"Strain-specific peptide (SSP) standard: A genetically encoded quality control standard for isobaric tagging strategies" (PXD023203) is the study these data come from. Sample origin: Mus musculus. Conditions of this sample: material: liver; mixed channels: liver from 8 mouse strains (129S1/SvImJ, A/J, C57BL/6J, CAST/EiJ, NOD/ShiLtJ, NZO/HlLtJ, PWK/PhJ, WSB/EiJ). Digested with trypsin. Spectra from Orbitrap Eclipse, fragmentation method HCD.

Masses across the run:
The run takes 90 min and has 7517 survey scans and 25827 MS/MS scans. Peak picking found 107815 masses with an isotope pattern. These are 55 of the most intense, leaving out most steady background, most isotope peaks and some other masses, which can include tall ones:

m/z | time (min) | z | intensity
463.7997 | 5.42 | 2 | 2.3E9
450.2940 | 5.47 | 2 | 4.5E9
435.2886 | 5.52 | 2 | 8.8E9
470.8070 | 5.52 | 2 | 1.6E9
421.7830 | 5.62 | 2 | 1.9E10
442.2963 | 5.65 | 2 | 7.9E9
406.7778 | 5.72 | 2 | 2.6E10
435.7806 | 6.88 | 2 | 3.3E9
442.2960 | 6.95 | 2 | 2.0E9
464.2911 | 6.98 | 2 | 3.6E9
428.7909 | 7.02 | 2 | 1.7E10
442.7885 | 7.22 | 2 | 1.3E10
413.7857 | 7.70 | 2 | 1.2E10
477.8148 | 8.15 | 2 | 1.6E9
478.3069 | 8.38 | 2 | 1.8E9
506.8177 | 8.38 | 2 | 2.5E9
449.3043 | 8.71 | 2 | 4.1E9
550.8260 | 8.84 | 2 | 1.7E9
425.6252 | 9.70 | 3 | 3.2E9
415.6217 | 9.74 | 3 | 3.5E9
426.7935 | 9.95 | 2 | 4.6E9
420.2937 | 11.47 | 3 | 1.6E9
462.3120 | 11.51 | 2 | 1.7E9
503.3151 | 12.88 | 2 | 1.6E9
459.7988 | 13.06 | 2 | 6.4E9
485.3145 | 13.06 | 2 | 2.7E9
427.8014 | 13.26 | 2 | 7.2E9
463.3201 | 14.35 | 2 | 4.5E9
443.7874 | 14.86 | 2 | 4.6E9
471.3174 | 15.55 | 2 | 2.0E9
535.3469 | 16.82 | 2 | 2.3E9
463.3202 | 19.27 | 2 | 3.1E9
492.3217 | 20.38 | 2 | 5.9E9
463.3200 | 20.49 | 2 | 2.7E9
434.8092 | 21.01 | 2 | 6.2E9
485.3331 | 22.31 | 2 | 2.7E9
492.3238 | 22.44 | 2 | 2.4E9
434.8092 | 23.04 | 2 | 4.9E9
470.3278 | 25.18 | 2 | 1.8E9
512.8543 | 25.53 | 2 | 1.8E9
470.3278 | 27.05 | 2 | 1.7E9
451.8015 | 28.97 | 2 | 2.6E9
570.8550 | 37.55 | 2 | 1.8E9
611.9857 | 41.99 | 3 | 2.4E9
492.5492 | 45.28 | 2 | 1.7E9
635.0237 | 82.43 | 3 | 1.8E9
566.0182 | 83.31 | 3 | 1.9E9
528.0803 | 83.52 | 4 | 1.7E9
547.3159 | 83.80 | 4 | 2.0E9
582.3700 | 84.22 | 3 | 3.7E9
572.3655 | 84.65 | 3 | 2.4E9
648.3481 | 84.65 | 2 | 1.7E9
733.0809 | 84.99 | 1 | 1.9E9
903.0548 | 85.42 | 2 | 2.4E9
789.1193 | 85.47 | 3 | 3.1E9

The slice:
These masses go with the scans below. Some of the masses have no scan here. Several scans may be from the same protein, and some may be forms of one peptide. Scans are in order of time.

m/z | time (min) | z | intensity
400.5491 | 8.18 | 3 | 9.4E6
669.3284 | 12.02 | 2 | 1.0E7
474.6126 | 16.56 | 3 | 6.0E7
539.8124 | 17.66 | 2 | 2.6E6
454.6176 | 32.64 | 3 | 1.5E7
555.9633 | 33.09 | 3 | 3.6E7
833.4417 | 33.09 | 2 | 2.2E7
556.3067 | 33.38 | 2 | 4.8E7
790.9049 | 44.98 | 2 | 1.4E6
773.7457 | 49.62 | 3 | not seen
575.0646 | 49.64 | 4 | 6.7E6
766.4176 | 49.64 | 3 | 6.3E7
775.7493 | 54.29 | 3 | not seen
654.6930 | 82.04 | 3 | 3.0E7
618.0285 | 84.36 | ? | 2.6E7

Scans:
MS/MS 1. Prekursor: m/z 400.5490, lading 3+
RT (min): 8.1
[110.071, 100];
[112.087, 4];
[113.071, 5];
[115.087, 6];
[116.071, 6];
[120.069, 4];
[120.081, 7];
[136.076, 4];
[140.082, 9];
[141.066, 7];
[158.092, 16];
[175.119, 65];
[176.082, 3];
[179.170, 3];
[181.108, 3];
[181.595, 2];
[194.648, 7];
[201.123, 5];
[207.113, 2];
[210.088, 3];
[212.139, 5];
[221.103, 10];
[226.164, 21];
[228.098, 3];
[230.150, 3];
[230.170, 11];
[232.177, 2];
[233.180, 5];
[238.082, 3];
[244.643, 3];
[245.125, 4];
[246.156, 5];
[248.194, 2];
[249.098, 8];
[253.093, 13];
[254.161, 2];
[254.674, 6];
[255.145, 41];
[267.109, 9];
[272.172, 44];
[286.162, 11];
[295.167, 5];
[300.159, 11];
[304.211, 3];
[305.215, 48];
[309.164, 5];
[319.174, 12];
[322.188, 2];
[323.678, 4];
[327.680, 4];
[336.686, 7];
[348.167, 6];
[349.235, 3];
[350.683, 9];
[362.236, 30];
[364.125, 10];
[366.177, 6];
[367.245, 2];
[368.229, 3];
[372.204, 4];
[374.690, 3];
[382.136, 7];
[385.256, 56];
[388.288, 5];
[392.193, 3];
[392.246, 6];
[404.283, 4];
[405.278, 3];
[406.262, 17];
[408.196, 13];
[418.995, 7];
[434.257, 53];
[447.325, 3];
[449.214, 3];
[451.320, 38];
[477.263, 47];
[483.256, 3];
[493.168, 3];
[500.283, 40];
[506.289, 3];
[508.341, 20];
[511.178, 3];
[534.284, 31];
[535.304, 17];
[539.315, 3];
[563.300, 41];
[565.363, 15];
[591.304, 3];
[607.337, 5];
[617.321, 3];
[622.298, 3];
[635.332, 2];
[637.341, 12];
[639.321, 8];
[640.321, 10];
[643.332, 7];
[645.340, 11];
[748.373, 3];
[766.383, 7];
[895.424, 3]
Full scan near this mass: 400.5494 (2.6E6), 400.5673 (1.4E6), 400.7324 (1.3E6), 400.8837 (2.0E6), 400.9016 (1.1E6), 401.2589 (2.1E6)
Marked peaks: 175.12 (y(1)), 272.17 (y(2)), 385.26 (y(3)), 500.28 (y(4)), 637.34 (y(5)), 319.17 (y(5)++), 766.38 (y(6)), 434.26 (b(1)), 563.30 (b(2)), 350.68 (b(3)++), 408.20 (b(4)++), 158.09 (y(1)-NH3), 254.16 (y(2)-H2O), 255.15 (y(2)-NH3), 367.25 (y(3)-H2O), 368.23 (y(3)-NH3), 483.26 (y(4)-NH3), 748.37 (y(6)-H2O), 374.69 (y(6)-H2O++), 406.26 (a(1)), 535.30 (a(2)), 249.10 (int. EH-H2O), 253.09 (int. HD), 267.11 (int. EH), 364.13 (int. EHD-H2O), 366.18 (int. HDI), 382.14 (int. EHD), 110.07 (imm. H), 112.09 (imm. R-NH3), 305.22 (cleaved tag)
Putative peptide: (+304.21)-EEHDIPR [99%]
Source protein: Inorganic pyrophosphatase 2, mitochondrial (Ppa2, Q91VM9)

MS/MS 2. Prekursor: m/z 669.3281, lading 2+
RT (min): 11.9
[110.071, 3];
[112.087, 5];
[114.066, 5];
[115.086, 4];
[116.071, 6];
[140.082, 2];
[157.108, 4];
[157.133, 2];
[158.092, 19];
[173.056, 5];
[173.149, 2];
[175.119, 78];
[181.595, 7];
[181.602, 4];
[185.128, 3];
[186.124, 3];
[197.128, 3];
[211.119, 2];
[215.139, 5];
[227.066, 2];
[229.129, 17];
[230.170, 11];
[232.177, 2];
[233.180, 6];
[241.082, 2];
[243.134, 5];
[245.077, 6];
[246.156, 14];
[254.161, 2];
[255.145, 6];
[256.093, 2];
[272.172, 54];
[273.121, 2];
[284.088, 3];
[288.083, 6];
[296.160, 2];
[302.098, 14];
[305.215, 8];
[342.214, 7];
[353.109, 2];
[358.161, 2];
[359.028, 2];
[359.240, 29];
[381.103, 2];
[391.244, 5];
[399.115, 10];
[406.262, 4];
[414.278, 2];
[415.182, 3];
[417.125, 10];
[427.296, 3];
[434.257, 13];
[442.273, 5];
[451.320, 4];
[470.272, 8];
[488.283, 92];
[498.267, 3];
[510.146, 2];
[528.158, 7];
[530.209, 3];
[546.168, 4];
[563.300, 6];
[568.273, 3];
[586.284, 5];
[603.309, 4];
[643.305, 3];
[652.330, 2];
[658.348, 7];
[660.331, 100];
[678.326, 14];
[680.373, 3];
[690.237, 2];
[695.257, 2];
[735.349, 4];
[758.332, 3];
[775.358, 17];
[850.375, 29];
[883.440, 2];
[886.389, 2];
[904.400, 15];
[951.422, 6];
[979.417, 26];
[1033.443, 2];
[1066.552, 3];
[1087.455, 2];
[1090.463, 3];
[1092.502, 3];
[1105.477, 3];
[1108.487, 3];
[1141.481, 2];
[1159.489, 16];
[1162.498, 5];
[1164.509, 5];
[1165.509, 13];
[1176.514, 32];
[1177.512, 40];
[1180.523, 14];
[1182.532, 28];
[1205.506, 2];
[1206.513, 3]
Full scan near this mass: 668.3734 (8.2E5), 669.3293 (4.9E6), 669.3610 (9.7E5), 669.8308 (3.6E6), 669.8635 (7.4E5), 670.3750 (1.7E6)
Marked peaks: 175.12 (y(1)), 246.16 (y(2)), 359.24 (y(3)), 488.28 (y(4)), 603.31 (y(5)), 660.33 (y(6)), 775.36 (y(7)), 904.40 (y(8)), 434.26 (b(1)), 563.30 (b(2)), 678.33 (b(3)), 735.35 (b(4)), 850.38 (b(5)), 979.42 (b(6)), 1092.50 (b(7)), 157.11 (y(1)-H2O), 158.09 (y(1)-NH3), 229.13 (y(2)-NH3), 342.21 (y(3)-NH3), 470.27 (y(4)-H2O), 586.28 (y(5)-NH3), 643.31 (y(6)-NH3), 758.33 (y(7)-NH3), 886.39 (y(8)-H2O), 406.26 (a(1)), 951.42 (a(6)), 157.13 (int. LA-CO), 173.06 (int. DG), 185.13 (int. LA), 215.14 (int. EL-CO), 227.07 (int. ED-H2O), 243.13 (int. EL), 245.08 (int. ED), 284.09 (int. EDG-H2O), 288.08 (int. DGD), 302.10 (int. EDG), 358.16 (int. DEL), 415.18 (int. GDEL), 417.13 (int. EDGD), 112.09 (imm. R-NH3), 305.22 (cleaved tag)
Putative peptide: (+304.21)-EEDGDELAR [99%]
Source protein: Oxygen-dependent coproporphyrinogen-III oxidase, mitochondrial (Cpox, P36552)

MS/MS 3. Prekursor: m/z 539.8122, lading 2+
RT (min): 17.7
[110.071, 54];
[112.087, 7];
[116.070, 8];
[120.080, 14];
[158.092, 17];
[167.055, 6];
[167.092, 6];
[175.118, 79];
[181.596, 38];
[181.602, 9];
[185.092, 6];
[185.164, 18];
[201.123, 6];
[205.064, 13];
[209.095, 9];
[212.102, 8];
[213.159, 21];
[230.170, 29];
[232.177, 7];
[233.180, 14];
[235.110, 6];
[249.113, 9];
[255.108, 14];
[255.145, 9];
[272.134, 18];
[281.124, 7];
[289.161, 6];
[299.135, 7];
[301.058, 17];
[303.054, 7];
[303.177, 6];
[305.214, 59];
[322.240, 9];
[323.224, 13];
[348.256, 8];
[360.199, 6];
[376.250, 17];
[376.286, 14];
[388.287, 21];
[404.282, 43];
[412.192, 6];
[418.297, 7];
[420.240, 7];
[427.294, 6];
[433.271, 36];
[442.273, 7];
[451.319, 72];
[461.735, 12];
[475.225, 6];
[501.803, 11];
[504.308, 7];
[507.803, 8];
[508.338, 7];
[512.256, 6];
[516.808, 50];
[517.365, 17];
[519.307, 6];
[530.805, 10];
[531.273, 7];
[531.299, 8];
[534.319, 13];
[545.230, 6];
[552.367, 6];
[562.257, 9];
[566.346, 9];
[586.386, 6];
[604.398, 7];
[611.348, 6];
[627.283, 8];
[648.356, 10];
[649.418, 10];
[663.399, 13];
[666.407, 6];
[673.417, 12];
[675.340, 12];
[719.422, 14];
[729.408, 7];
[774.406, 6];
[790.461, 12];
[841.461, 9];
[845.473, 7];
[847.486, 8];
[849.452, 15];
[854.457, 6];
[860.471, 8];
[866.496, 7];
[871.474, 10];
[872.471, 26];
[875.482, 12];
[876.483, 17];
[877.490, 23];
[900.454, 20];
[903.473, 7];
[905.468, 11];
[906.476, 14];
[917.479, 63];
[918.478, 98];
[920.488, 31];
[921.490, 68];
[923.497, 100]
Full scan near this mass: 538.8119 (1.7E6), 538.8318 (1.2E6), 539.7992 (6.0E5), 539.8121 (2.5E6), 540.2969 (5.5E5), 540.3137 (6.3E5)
Marked peaks: 175.12 (y(1)), 289.16 (y(2)), 360.20 (y(3)), 475.23 (y(4)), 562.26 (y(5)), 675.34 (y(6)), 404.28 (b(1)), 517.37 (b(2)), 604.40 (b(3)), 719.42 (b(4)), 790.46 (b(5)), 158.09 (y(1)-NH3), 272.13 (y(2)-NH3), 545.23 (y(5)-NH3), 586.39 (b(3)-H2O), 376.29 (a(1)), 530.81 (p-H2O++), 531.30 (p-NH3++), 112.09 (imm. R-NH3), 305.21 (cleaved tag)
Putative peptide: (+304.21)-VISS(+27.99)ANR [90%]
Source protein: Large ribosomal subunit protein uL2 (Rpl8, P62918)

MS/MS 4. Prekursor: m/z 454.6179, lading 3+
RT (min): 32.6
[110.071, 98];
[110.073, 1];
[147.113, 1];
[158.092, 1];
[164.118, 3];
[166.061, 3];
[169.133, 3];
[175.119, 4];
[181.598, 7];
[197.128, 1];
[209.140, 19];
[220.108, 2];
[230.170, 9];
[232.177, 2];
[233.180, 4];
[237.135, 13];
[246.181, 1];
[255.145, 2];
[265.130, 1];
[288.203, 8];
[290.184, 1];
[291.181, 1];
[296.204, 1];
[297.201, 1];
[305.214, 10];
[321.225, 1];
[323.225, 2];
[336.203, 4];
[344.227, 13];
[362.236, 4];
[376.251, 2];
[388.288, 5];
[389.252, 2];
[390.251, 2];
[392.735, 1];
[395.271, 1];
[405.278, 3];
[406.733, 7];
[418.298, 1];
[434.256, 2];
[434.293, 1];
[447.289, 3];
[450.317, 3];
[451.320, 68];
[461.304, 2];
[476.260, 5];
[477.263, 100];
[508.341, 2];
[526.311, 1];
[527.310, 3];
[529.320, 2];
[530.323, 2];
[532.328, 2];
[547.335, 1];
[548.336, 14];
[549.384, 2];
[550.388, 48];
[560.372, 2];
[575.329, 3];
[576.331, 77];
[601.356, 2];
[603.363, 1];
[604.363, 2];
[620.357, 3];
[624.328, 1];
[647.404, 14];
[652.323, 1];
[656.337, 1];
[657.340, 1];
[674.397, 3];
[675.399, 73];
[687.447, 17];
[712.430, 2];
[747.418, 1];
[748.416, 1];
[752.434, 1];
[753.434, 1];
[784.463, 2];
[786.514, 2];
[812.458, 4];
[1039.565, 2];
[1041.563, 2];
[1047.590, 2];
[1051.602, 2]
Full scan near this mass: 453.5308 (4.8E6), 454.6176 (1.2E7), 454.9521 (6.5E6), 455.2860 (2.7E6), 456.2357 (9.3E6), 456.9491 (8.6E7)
Marked peaks: 451.32 (y(1)), 550.39 (y(2)), 687.45 (y(3)), 344.23 (y(3)++), 786.51 (y(4)), 362.24 (b(1)), 477.26 (b(2)), 576.33 (b(3)), 675.40 (b(4)), 812.46 (b(5)), 406.73 (b(5)++), 434.29 (y(1)-NH3), 548.34 (a(3)), 647.40 (a(4)), 784.46 (a(5)), 209.14 (int. VH-CO), 237.14 (int. VH), 336.20 (int. VVH), 110.07 (imm. H), 305.21 (cleaved tag)
Putative peptide: (+304.21)-GDVVHVK(+304.21) [99%]
Source protein: Inorganic pyrophosphatase 2, mitochondrial (Ppa2, Q91VM9)

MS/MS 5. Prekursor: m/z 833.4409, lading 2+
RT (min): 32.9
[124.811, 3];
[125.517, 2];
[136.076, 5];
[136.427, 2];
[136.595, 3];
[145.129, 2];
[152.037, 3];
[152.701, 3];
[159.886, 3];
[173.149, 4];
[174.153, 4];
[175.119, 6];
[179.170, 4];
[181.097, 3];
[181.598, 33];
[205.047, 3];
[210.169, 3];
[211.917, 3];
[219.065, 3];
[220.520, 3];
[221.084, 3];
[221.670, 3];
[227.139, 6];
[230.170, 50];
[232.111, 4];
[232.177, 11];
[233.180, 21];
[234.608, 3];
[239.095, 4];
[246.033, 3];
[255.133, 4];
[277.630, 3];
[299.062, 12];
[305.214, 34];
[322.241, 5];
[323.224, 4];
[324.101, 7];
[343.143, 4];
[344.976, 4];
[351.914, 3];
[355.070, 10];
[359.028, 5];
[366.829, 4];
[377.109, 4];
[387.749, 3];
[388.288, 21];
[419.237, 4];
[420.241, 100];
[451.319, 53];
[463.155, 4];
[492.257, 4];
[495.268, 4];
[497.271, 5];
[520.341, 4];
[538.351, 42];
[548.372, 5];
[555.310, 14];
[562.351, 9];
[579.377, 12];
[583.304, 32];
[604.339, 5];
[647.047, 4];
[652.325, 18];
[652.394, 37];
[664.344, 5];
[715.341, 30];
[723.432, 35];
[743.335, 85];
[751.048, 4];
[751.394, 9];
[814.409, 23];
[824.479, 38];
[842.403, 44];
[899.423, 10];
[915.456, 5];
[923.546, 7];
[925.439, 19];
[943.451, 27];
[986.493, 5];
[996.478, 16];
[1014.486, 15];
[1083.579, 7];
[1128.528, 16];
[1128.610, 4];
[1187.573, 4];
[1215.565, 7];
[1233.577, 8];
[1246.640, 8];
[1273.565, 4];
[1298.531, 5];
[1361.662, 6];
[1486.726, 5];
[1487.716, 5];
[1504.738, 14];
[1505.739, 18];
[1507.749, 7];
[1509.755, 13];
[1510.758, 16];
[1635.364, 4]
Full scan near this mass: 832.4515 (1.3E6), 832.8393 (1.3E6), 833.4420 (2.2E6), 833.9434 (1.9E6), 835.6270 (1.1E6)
Marked peaks: 451.32 (y(1)), 538.35 (y(2)), 652.39 (y(3)), 723.43 (y(4)), 824.48 (y(5)), 923.55 (y(6)), 1083.58 (y(7)), 1246.64 (y(8)), 420.24 (b(1)), 583.30 (b(2)), 743.34 (b(3)), 842.40 (b(4)), 943.45 (b(5)), 1014.49 (b(6)), 1128.53 (b(7)), 1215.57 (b(8)), 520.34 (y(2)-H2O), 925.44 (b(5)-H2O), 996.48 (b(6)-H2O), 555.31 (a(2)), 715.34 (a(3)), 814.41 (a(4)), 915.46 (a(5)), 986.49 (a(6)), 1187.57 (a(8)), 324.10 (int. YC(+57.02)), 136.08 (imm. Y), 305.21 (cleaved tag)
Putative peptide: (+304.21)-DYC(+57.02)VTANSK(+304.21) [99%]
Source protein: L-lactate dehydrogenase A chain (Ldha, P06151)

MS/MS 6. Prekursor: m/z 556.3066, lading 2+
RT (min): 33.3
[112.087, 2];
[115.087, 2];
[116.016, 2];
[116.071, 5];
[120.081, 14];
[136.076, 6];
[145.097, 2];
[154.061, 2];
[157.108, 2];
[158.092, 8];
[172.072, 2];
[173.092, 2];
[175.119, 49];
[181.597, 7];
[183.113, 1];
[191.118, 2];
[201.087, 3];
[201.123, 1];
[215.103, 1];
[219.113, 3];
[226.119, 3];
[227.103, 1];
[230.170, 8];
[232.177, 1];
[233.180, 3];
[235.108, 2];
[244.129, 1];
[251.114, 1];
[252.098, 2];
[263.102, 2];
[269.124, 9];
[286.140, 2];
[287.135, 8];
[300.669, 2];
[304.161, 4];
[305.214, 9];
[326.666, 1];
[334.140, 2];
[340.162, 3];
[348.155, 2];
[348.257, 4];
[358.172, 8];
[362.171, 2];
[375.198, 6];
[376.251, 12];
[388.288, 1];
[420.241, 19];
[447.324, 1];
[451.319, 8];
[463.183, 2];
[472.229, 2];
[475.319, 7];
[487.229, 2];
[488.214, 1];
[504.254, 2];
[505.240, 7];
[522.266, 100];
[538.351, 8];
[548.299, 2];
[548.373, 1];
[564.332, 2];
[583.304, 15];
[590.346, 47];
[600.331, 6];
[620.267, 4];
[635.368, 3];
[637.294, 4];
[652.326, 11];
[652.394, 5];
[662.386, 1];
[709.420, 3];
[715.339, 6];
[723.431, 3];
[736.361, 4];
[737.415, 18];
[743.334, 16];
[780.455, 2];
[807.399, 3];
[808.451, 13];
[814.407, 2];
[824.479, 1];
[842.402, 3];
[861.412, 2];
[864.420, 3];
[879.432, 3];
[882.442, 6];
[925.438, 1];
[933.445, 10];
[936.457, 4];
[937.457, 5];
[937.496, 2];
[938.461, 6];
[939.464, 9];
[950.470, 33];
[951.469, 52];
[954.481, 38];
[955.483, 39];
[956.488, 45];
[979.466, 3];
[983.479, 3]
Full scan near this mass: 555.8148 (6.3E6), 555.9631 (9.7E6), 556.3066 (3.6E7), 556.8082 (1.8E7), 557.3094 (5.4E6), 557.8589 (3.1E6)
Marked peaks: 175.12 (y(1)), 304.16 (y(2)), 375.20 (y(3)), 522.27 (y(4)), 637.29 (y(5)), 736.36 (y(6)), 376.25 (b(1)), 475.32 (b(2)), 590.35 (b(3)), 737.42 (b(4)), 808.45 (b(5)), 937.50 (b(6)), 157.11 (y(1)-H2O), 158.09 (y(1)-NH3), 287.14 (y(2)-NH3), 358.17 (y(3)-NH3), 504.25 (y(4)-H2O), 505.24 (y(4)-NH3), 620.27 (y(5)-NH3), 348.26 (a(1)), 447.32 (a(2)), 709.42 (a(4)), 780.46 (a(5)), 334.14 (int. DFA), 348.16 (int. FAE), 362.17 (int. VDF), 463.18 (int. DFAE), 112.09 (imm. R-NH3), 120.08 (imm. F), 305.21 (cleaved tag)
Putative peptide: (+304.21)-AVDFAER [99%]
Source protein: Large ribosomal subunit protein uL2 (Rpl8, P62918)

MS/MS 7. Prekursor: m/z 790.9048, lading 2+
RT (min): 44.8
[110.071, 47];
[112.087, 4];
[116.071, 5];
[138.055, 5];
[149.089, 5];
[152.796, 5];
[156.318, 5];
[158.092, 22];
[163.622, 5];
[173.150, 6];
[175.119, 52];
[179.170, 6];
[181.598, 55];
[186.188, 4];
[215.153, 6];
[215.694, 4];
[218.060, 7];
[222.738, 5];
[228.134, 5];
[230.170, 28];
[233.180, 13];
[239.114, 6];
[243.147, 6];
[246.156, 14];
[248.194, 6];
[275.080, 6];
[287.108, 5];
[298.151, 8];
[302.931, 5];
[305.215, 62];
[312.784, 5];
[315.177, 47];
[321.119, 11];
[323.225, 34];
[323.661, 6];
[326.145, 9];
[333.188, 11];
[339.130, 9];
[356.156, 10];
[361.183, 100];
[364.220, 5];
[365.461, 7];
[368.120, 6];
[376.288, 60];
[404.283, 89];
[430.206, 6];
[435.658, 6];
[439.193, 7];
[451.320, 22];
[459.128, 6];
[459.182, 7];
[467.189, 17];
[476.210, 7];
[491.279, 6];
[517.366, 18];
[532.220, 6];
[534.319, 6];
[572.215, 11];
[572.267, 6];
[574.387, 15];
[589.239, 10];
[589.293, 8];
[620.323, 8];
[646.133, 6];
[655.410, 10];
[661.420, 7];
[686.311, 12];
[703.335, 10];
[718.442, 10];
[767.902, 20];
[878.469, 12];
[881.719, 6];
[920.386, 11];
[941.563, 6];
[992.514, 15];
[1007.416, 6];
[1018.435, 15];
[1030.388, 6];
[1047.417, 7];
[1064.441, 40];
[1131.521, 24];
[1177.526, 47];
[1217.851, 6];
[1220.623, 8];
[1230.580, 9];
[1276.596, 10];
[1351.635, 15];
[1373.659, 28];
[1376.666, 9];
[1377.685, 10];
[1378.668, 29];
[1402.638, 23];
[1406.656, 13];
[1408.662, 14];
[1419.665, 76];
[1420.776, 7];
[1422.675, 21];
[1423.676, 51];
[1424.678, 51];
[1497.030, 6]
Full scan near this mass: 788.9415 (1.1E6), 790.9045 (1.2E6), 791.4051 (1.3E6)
Marked peaks: 175.12 (y(1)), 246.16 (y(2)), 361.18 (y(3)), 476.21 (y(4)), 589.29 (y(5)), 703.34 (y(6)), 920.39 (y(8)), 1007.42 (y(9)), 1064.44 (y(10)), 1177.53 (y(11)), 404.28 (b(1)), 517.37 (b(2)), 574.39 (b(3)), 661.42 (b(4)), 718.44 (b(5)), 878.47 (b(6)), 992.51 (b(7)), 1220.62 (b(9)), 158.09 (y(1)-NH3), 459.18 (y(4)-NH3), 572.27 (y(5)-NH3), 686.31 (y(6)-NH3), 1047.42 (y(10)-NH3), 376.29 (a(1)), 112.09 (imm. R-NH3), 305.22 (cleaved tag)
Putative peptide: (+304.21)-VIGSGC(+57.02)NLDS(+27.99)AR [90%]
Source protein: L-lactate dehydrogenase A chain (Ldha, P06151) (or a close relative)

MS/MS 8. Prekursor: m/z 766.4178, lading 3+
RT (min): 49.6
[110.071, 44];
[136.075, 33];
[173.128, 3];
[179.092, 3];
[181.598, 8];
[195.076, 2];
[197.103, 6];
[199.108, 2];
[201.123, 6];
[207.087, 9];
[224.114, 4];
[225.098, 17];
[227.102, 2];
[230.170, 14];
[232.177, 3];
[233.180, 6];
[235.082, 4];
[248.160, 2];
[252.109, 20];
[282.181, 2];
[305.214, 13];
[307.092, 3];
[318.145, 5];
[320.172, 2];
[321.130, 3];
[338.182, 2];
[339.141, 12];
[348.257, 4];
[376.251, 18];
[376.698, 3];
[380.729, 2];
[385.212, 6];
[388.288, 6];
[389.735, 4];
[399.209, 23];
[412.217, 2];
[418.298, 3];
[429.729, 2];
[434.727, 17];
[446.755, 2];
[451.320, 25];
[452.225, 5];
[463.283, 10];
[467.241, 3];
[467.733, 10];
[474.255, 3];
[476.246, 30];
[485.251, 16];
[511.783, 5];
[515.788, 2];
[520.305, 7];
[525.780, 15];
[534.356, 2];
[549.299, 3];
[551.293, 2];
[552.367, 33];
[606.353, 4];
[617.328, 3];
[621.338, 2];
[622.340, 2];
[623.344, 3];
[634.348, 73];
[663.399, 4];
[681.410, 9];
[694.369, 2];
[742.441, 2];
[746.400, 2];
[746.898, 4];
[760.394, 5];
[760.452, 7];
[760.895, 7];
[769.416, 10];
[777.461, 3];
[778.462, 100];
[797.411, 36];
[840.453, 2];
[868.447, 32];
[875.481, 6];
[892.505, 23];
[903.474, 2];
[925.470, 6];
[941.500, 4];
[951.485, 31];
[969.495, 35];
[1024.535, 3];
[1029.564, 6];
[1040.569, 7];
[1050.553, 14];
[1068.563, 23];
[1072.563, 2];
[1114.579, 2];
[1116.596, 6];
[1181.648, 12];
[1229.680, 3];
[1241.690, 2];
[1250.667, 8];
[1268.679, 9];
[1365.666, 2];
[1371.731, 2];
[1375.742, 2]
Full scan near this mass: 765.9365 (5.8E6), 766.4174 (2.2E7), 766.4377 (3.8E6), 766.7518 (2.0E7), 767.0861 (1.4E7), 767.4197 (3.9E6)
Marked peaks: 451.32 (y(1)), 552.37 (y(2)), 681.41 (y(3)), 778.46 (y(4)), 389.74 (y(4)++), 892.51 (y(5)), 446.76 (y(5)++), 1029.56 (y(6)), 1116.60 (y(7)), 1229.68 (y(8)), 376.25 (b(1)), 463.28 (b(2)), 520.31 (b(3)), 634.35 (b(4)), 797.41 (b(5)), 868.45 (b(6)), 969.50 (b(7)), 1068.56 (b(8)), 1181.65 (b(9)), 1268.68 (b(10)), 760.39 (b(12)++), 534.36 (y(2)-H2O), 663.40 (y(3)-H2O), 760.45 (y(4)-H2O), 380.73 (y(4)-H2O++), 875.48 (y(5)-NH3), 951.49 (b(7)-H2O), 1050.55 (b(8)-H2O), 1250.67 (b(10)-H2O), 694.37 (b(11)-H2O++), 348.26 (a(1)), 606.35 (a(4)), 769.42 (a(5)), 840.45 (a(6)), 941.50 (a(7)), 1040.57 (a(8)), 173.13 (int. TV-CO), 197.10 (int. SH-CO), 199.11 (int. PE-CO), 201.12 (int. TV), 207.09 (int. SH-H2O), 224.11 (int. HN-CO), 225.10 (int. SH), 227.10 (int. PE), 252.11 (int. HN), 320.17 (int. ISH-H2O), 321.13 (int. SHN-H2O), 338.18 (int. ISH), 339.14 (int. SHN), 452.23 (int. ISHN), 110.07 (imm. H), 136.08 (imm. Y), 305.21 (cleaved tag), 760.90 (b(12)++ iso1)
Putative peptide: (+304.21)-ASGNYATVISHNPETK(+304.21) [99%]
Source protein: Large ribosomal subunit protein uL2 (Rpl8, P62918)

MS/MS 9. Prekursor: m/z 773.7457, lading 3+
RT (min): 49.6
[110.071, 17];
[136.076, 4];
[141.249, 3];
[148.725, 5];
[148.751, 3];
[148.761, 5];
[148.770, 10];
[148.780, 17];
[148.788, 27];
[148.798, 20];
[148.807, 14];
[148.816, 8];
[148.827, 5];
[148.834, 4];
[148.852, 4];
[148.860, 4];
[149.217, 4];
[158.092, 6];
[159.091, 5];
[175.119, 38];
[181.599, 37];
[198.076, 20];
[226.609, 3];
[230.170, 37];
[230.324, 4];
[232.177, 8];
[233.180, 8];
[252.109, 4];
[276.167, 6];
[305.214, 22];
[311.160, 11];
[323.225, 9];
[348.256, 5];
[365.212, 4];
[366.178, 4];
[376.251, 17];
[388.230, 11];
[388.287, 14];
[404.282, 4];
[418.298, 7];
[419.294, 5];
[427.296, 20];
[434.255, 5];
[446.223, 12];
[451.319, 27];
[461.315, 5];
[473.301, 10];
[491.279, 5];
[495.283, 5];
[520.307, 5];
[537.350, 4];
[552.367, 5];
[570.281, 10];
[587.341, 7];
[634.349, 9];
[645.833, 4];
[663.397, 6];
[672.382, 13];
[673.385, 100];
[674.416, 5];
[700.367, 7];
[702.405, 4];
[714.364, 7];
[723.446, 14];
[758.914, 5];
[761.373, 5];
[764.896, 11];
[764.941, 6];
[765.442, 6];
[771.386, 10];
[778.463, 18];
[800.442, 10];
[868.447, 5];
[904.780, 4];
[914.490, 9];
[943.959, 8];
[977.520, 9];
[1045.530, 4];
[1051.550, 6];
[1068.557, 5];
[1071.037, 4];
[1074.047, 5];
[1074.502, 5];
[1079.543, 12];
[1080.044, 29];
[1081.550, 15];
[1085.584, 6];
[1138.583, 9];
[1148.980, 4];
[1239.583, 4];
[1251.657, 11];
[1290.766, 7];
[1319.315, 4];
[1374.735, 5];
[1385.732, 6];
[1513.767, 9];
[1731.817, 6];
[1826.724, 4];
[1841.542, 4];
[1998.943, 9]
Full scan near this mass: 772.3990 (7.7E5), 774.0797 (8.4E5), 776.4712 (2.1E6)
Marked peaks: 451.32 (y(1)), 552.37 (y(2)), 800.44 (y(4)), 914.49 (y(5)), 1051.55 (y(6)), 1138.58 (y(7)), 1251.66 (y(8)), 376.25 (b(1)), 520.31 (b(3)), 634.35 (b(4)), 868.45 (b(6)), 1068.56 (b(8)), 348.26 (a(1)), 110.07 (imm. H), 136.08 (imm. Y), 305.21 (cleaved tag)
Putative peptide: (+304.21)-ASGNYATVISHNPETK(+304.21) and a sodium ion in place of a proton (+21.982 Da), position not fixed by the fragments [40%]
Source protein: Large ribosomal subunit protein uL2 (Rpl8, P62918), if the peptide is right

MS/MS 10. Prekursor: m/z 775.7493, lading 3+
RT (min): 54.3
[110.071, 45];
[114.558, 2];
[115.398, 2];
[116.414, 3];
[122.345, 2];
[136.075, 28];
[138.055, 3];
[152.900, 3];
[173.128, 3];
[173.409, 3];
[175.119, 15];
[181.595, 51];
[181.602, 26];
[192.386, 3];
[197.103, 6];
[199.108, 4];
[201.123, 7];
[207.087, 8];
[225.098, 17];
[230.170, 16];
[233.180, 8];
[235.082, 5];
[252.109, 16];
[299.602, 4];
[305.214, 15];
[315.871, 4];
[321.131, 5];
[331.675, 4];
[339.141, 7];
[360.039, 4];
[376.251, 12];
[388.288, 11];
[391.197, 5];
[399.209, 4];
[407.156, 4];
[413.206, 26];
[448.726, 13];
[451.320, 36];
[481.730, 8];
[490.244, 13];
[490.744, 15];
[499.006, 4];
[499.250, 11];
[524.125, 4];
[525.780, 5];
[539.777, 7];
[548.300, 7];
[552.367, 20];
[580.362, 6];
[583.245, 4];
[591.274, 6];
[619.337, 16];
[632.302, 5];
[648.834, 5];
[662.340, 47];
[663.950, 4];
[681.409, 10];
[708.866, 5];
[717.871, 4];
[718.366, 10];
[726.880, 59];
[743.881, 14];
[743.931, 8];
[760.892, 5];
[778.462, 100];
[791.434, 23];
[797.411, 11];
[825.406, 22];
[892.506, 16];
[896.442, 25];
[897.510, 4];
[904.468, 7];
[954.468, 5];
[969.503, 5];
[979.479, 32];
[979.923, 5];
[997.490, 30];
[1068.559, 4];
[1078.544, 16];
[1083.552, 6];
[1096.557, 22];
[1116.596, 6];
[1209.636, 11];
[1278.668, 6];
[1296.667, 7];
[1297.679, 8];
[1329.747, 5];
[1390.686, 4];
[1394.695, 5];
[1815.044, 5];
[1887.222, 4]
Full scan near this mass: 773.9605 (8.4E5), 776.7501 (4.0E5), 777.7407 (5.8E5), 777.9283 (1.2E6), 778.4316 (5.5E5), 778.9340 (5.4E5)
Relative to scan 8, this peptide measures about 27.99 Da heavier. The peaks in common include that scan's b(1), y(1), y(2), y(3), y(4), y(5) and y(7). Moved by the same mass: scan 8's b(3) to 548.30, b(4) to 662.34, b(5) to 825.41, b(6) to 896.44, b(7) to 997.49.
Marked peaks: 451.32 (y(1)), 552.37 (y(2)), 681.41 (y(3)), 778.46 (y(4)), 892.51 (y(5)), 1116.60 (y(7)), 376.25 (b(1)), 548.30 (b(3)), 662.34 (b(4)), 825.41 (b(5)), 896.44 (b(6)), 997.49 (b(7)), 1096.56 (b(8)), 1209.64 (b(9)), 1296.67 (b(10)), 979.48 (b(7)-H2O), 1078.54 (b(8)-H2O), 1278.67 (b(10)-H2O), 797.41 (a(5)), 1068.56 (a(8)), 173.13 (int. TV-CO), 197.10 (int. SH-CO), 201.12 (int. TV), 207.09 (int. SH-H2O), 225.10 (int. SH), 252.11 (int. HN), 321.13 (int. SHN-H2O), 339.14 (int. SHN), 110.07 (imm. H), 136.08 (imm. Y), 305.21 (cleaved tag), 1297.68 (b(10) iso1)
Putative peptide: (+304.21)-AS(+27.99)GNYATVISHNPETK(+304.21) [90%]
Source protein: Large ribosomal subunit protein uL2 (Rpl8, P62918)

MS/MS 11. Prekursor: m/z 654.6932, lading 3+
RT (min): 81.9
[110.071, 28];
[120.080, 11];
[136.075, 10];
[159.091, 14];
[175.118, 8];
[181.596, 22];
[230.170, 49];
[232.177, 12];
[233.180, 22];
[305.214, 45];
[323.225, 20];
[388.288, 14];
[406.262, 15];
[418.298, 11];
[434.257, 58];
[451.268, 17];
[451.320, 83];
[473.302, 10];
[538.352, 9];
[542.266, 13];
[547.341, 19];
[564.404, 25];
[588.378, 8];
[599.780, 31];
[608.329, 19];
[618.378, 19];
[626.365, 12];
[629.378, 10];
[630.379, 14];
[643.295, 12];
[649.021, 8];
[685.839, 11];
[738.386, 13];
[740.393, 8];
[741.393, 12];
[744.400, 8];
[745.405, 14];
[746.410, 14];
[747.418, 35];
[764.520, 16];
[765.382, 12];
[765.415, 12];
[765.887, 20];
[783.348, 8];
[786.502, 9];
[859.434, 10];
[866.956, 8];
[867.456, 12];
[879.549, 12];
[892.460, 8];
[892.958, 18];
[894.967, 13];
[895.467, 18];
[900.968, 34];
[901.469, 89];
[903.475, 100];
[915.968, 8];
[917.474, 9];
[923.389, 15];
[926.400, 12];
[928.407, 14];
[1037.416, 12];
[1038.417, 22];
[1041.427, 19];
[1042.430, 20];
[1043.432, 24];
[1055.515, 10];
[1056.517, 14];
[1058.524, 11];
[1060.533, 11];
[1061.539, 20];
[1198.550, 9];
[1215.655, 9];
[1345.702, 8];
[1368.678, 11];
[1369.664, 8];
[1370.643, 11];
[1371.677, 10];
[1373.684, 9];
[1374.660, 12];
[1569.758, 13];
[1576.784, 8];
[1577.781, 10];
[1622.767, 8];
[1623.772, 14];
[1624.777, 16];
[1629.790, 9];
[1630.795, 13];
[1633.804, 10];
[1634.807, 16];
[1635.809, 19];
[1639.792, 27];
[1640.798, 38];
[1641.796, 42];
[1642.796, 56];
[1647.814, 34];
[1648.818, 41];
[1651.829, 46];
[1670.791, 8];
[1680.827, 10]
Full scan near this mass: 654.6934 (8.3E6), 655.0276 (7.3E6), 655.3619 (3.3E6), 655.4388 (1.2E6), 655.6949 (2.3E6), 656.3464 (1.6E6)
Marked peaks: 451.32 (y(1)), 564.40 (y(2)), 764.52 (y(4)), 451.27 (y(5)++), 1215.66 (y(8)), 608.33 (y(8)++), 434.26 (b(1)), 547.34 (b(2)), 618.38 (b(3)), 747.42 (b(4)), 1061.54 (b(7)), 1198.55 (b(8)), 406.26 (a(1)), 649.02 (p-NH3+++), 305.21 (cleaved tag)
Putative peptide: (+304.21)-ELAEAQDDSILK(+304.21) with a sodium ion in place of a proton (+21.982 Da) (unlocalised) [90%]
Source protein: ATP synthase F(0) complex subunit e, mitochondrial (Atp5me, Q06185)

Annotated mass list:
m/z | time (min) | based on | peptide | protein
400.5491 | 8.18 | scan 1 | (+304.21)-EEHDIPR | Ppa2
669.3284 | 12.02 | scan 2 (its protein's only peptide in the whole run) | (+304.21)-EEDGDELAR | Cpox (rests on one peptide)
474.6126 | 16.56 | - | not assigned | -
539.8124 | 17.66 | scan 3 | (+304.21)-VISS(+27.99)ANR | Rpl8
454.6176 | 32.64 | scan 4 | (+304.21)-GDVVHVK(+304.21) | Ppa2
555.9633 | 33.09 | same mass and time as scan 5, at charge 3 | (+304.21)-DYC(+57.02)VTANSK(+304.21) | Ldha
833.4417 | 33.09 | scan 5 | (+304.21)-DYC(+57.02)VTANSK(+304.21) | Ldha
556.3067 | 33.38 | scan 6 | (+304.21)-AVDFAER | Rpl8
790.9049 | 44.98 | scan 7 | (+304.21)-VIGSGC(+57.02)NLDS(+27.99)AR | Ldha (or a close relative)
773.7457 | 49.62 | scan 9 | (+304.21)-ASGNYATVISHNPETK(+304.21) with a sodium ion in place of a proton (+21.982 Da); the site is not settled (only a guess) | Rpl8, if the peptide is right
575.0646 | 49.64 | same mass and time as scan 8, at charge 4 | (+304.21)-ASGNYATVISHNPETK(+304.21) | Rpl8
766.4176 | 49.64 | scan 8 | (+304.21)-ASGNYATVISHNPETK(+304.21) | Rpl8
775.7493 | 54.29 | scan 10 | (+304.21)-AS(+27.99)GNYATVISHNPETK(+304.21) | Rpl8
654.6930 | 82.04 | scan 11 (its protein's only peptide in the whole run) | (+304.21)-ELAEAQDDSILK(+304.21) + a sodium ion in place of a proton (+21.982 Da) (site open) | Atp5me (rests on one peptide)
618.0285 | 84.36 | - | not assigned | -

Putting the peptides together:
- Scans 1 and 4: 2 peptides of Inorganic pyrophosphatase 2, mitochondrial (Ppa2, Q91VM9). These scans cover residues 69-75 and 176-182 of its 330 residues.
- Scans 3, 6, 8 and 10: 3 peptides of Large ribosomal subunit protein uL2 (Rpl8, P62918). These scans cover residues 31-37, 129-144 and 157-163 of its 257 residues. Scan 9 may belong here too.
- Scans 5 and 7: 2 peptides of L-lactate dehydrogenase A chain (Ldha, P06151). These scans cover residues 82-90 and 158-169 of its 332 residues. 1 of the peptides could also come from a close relative.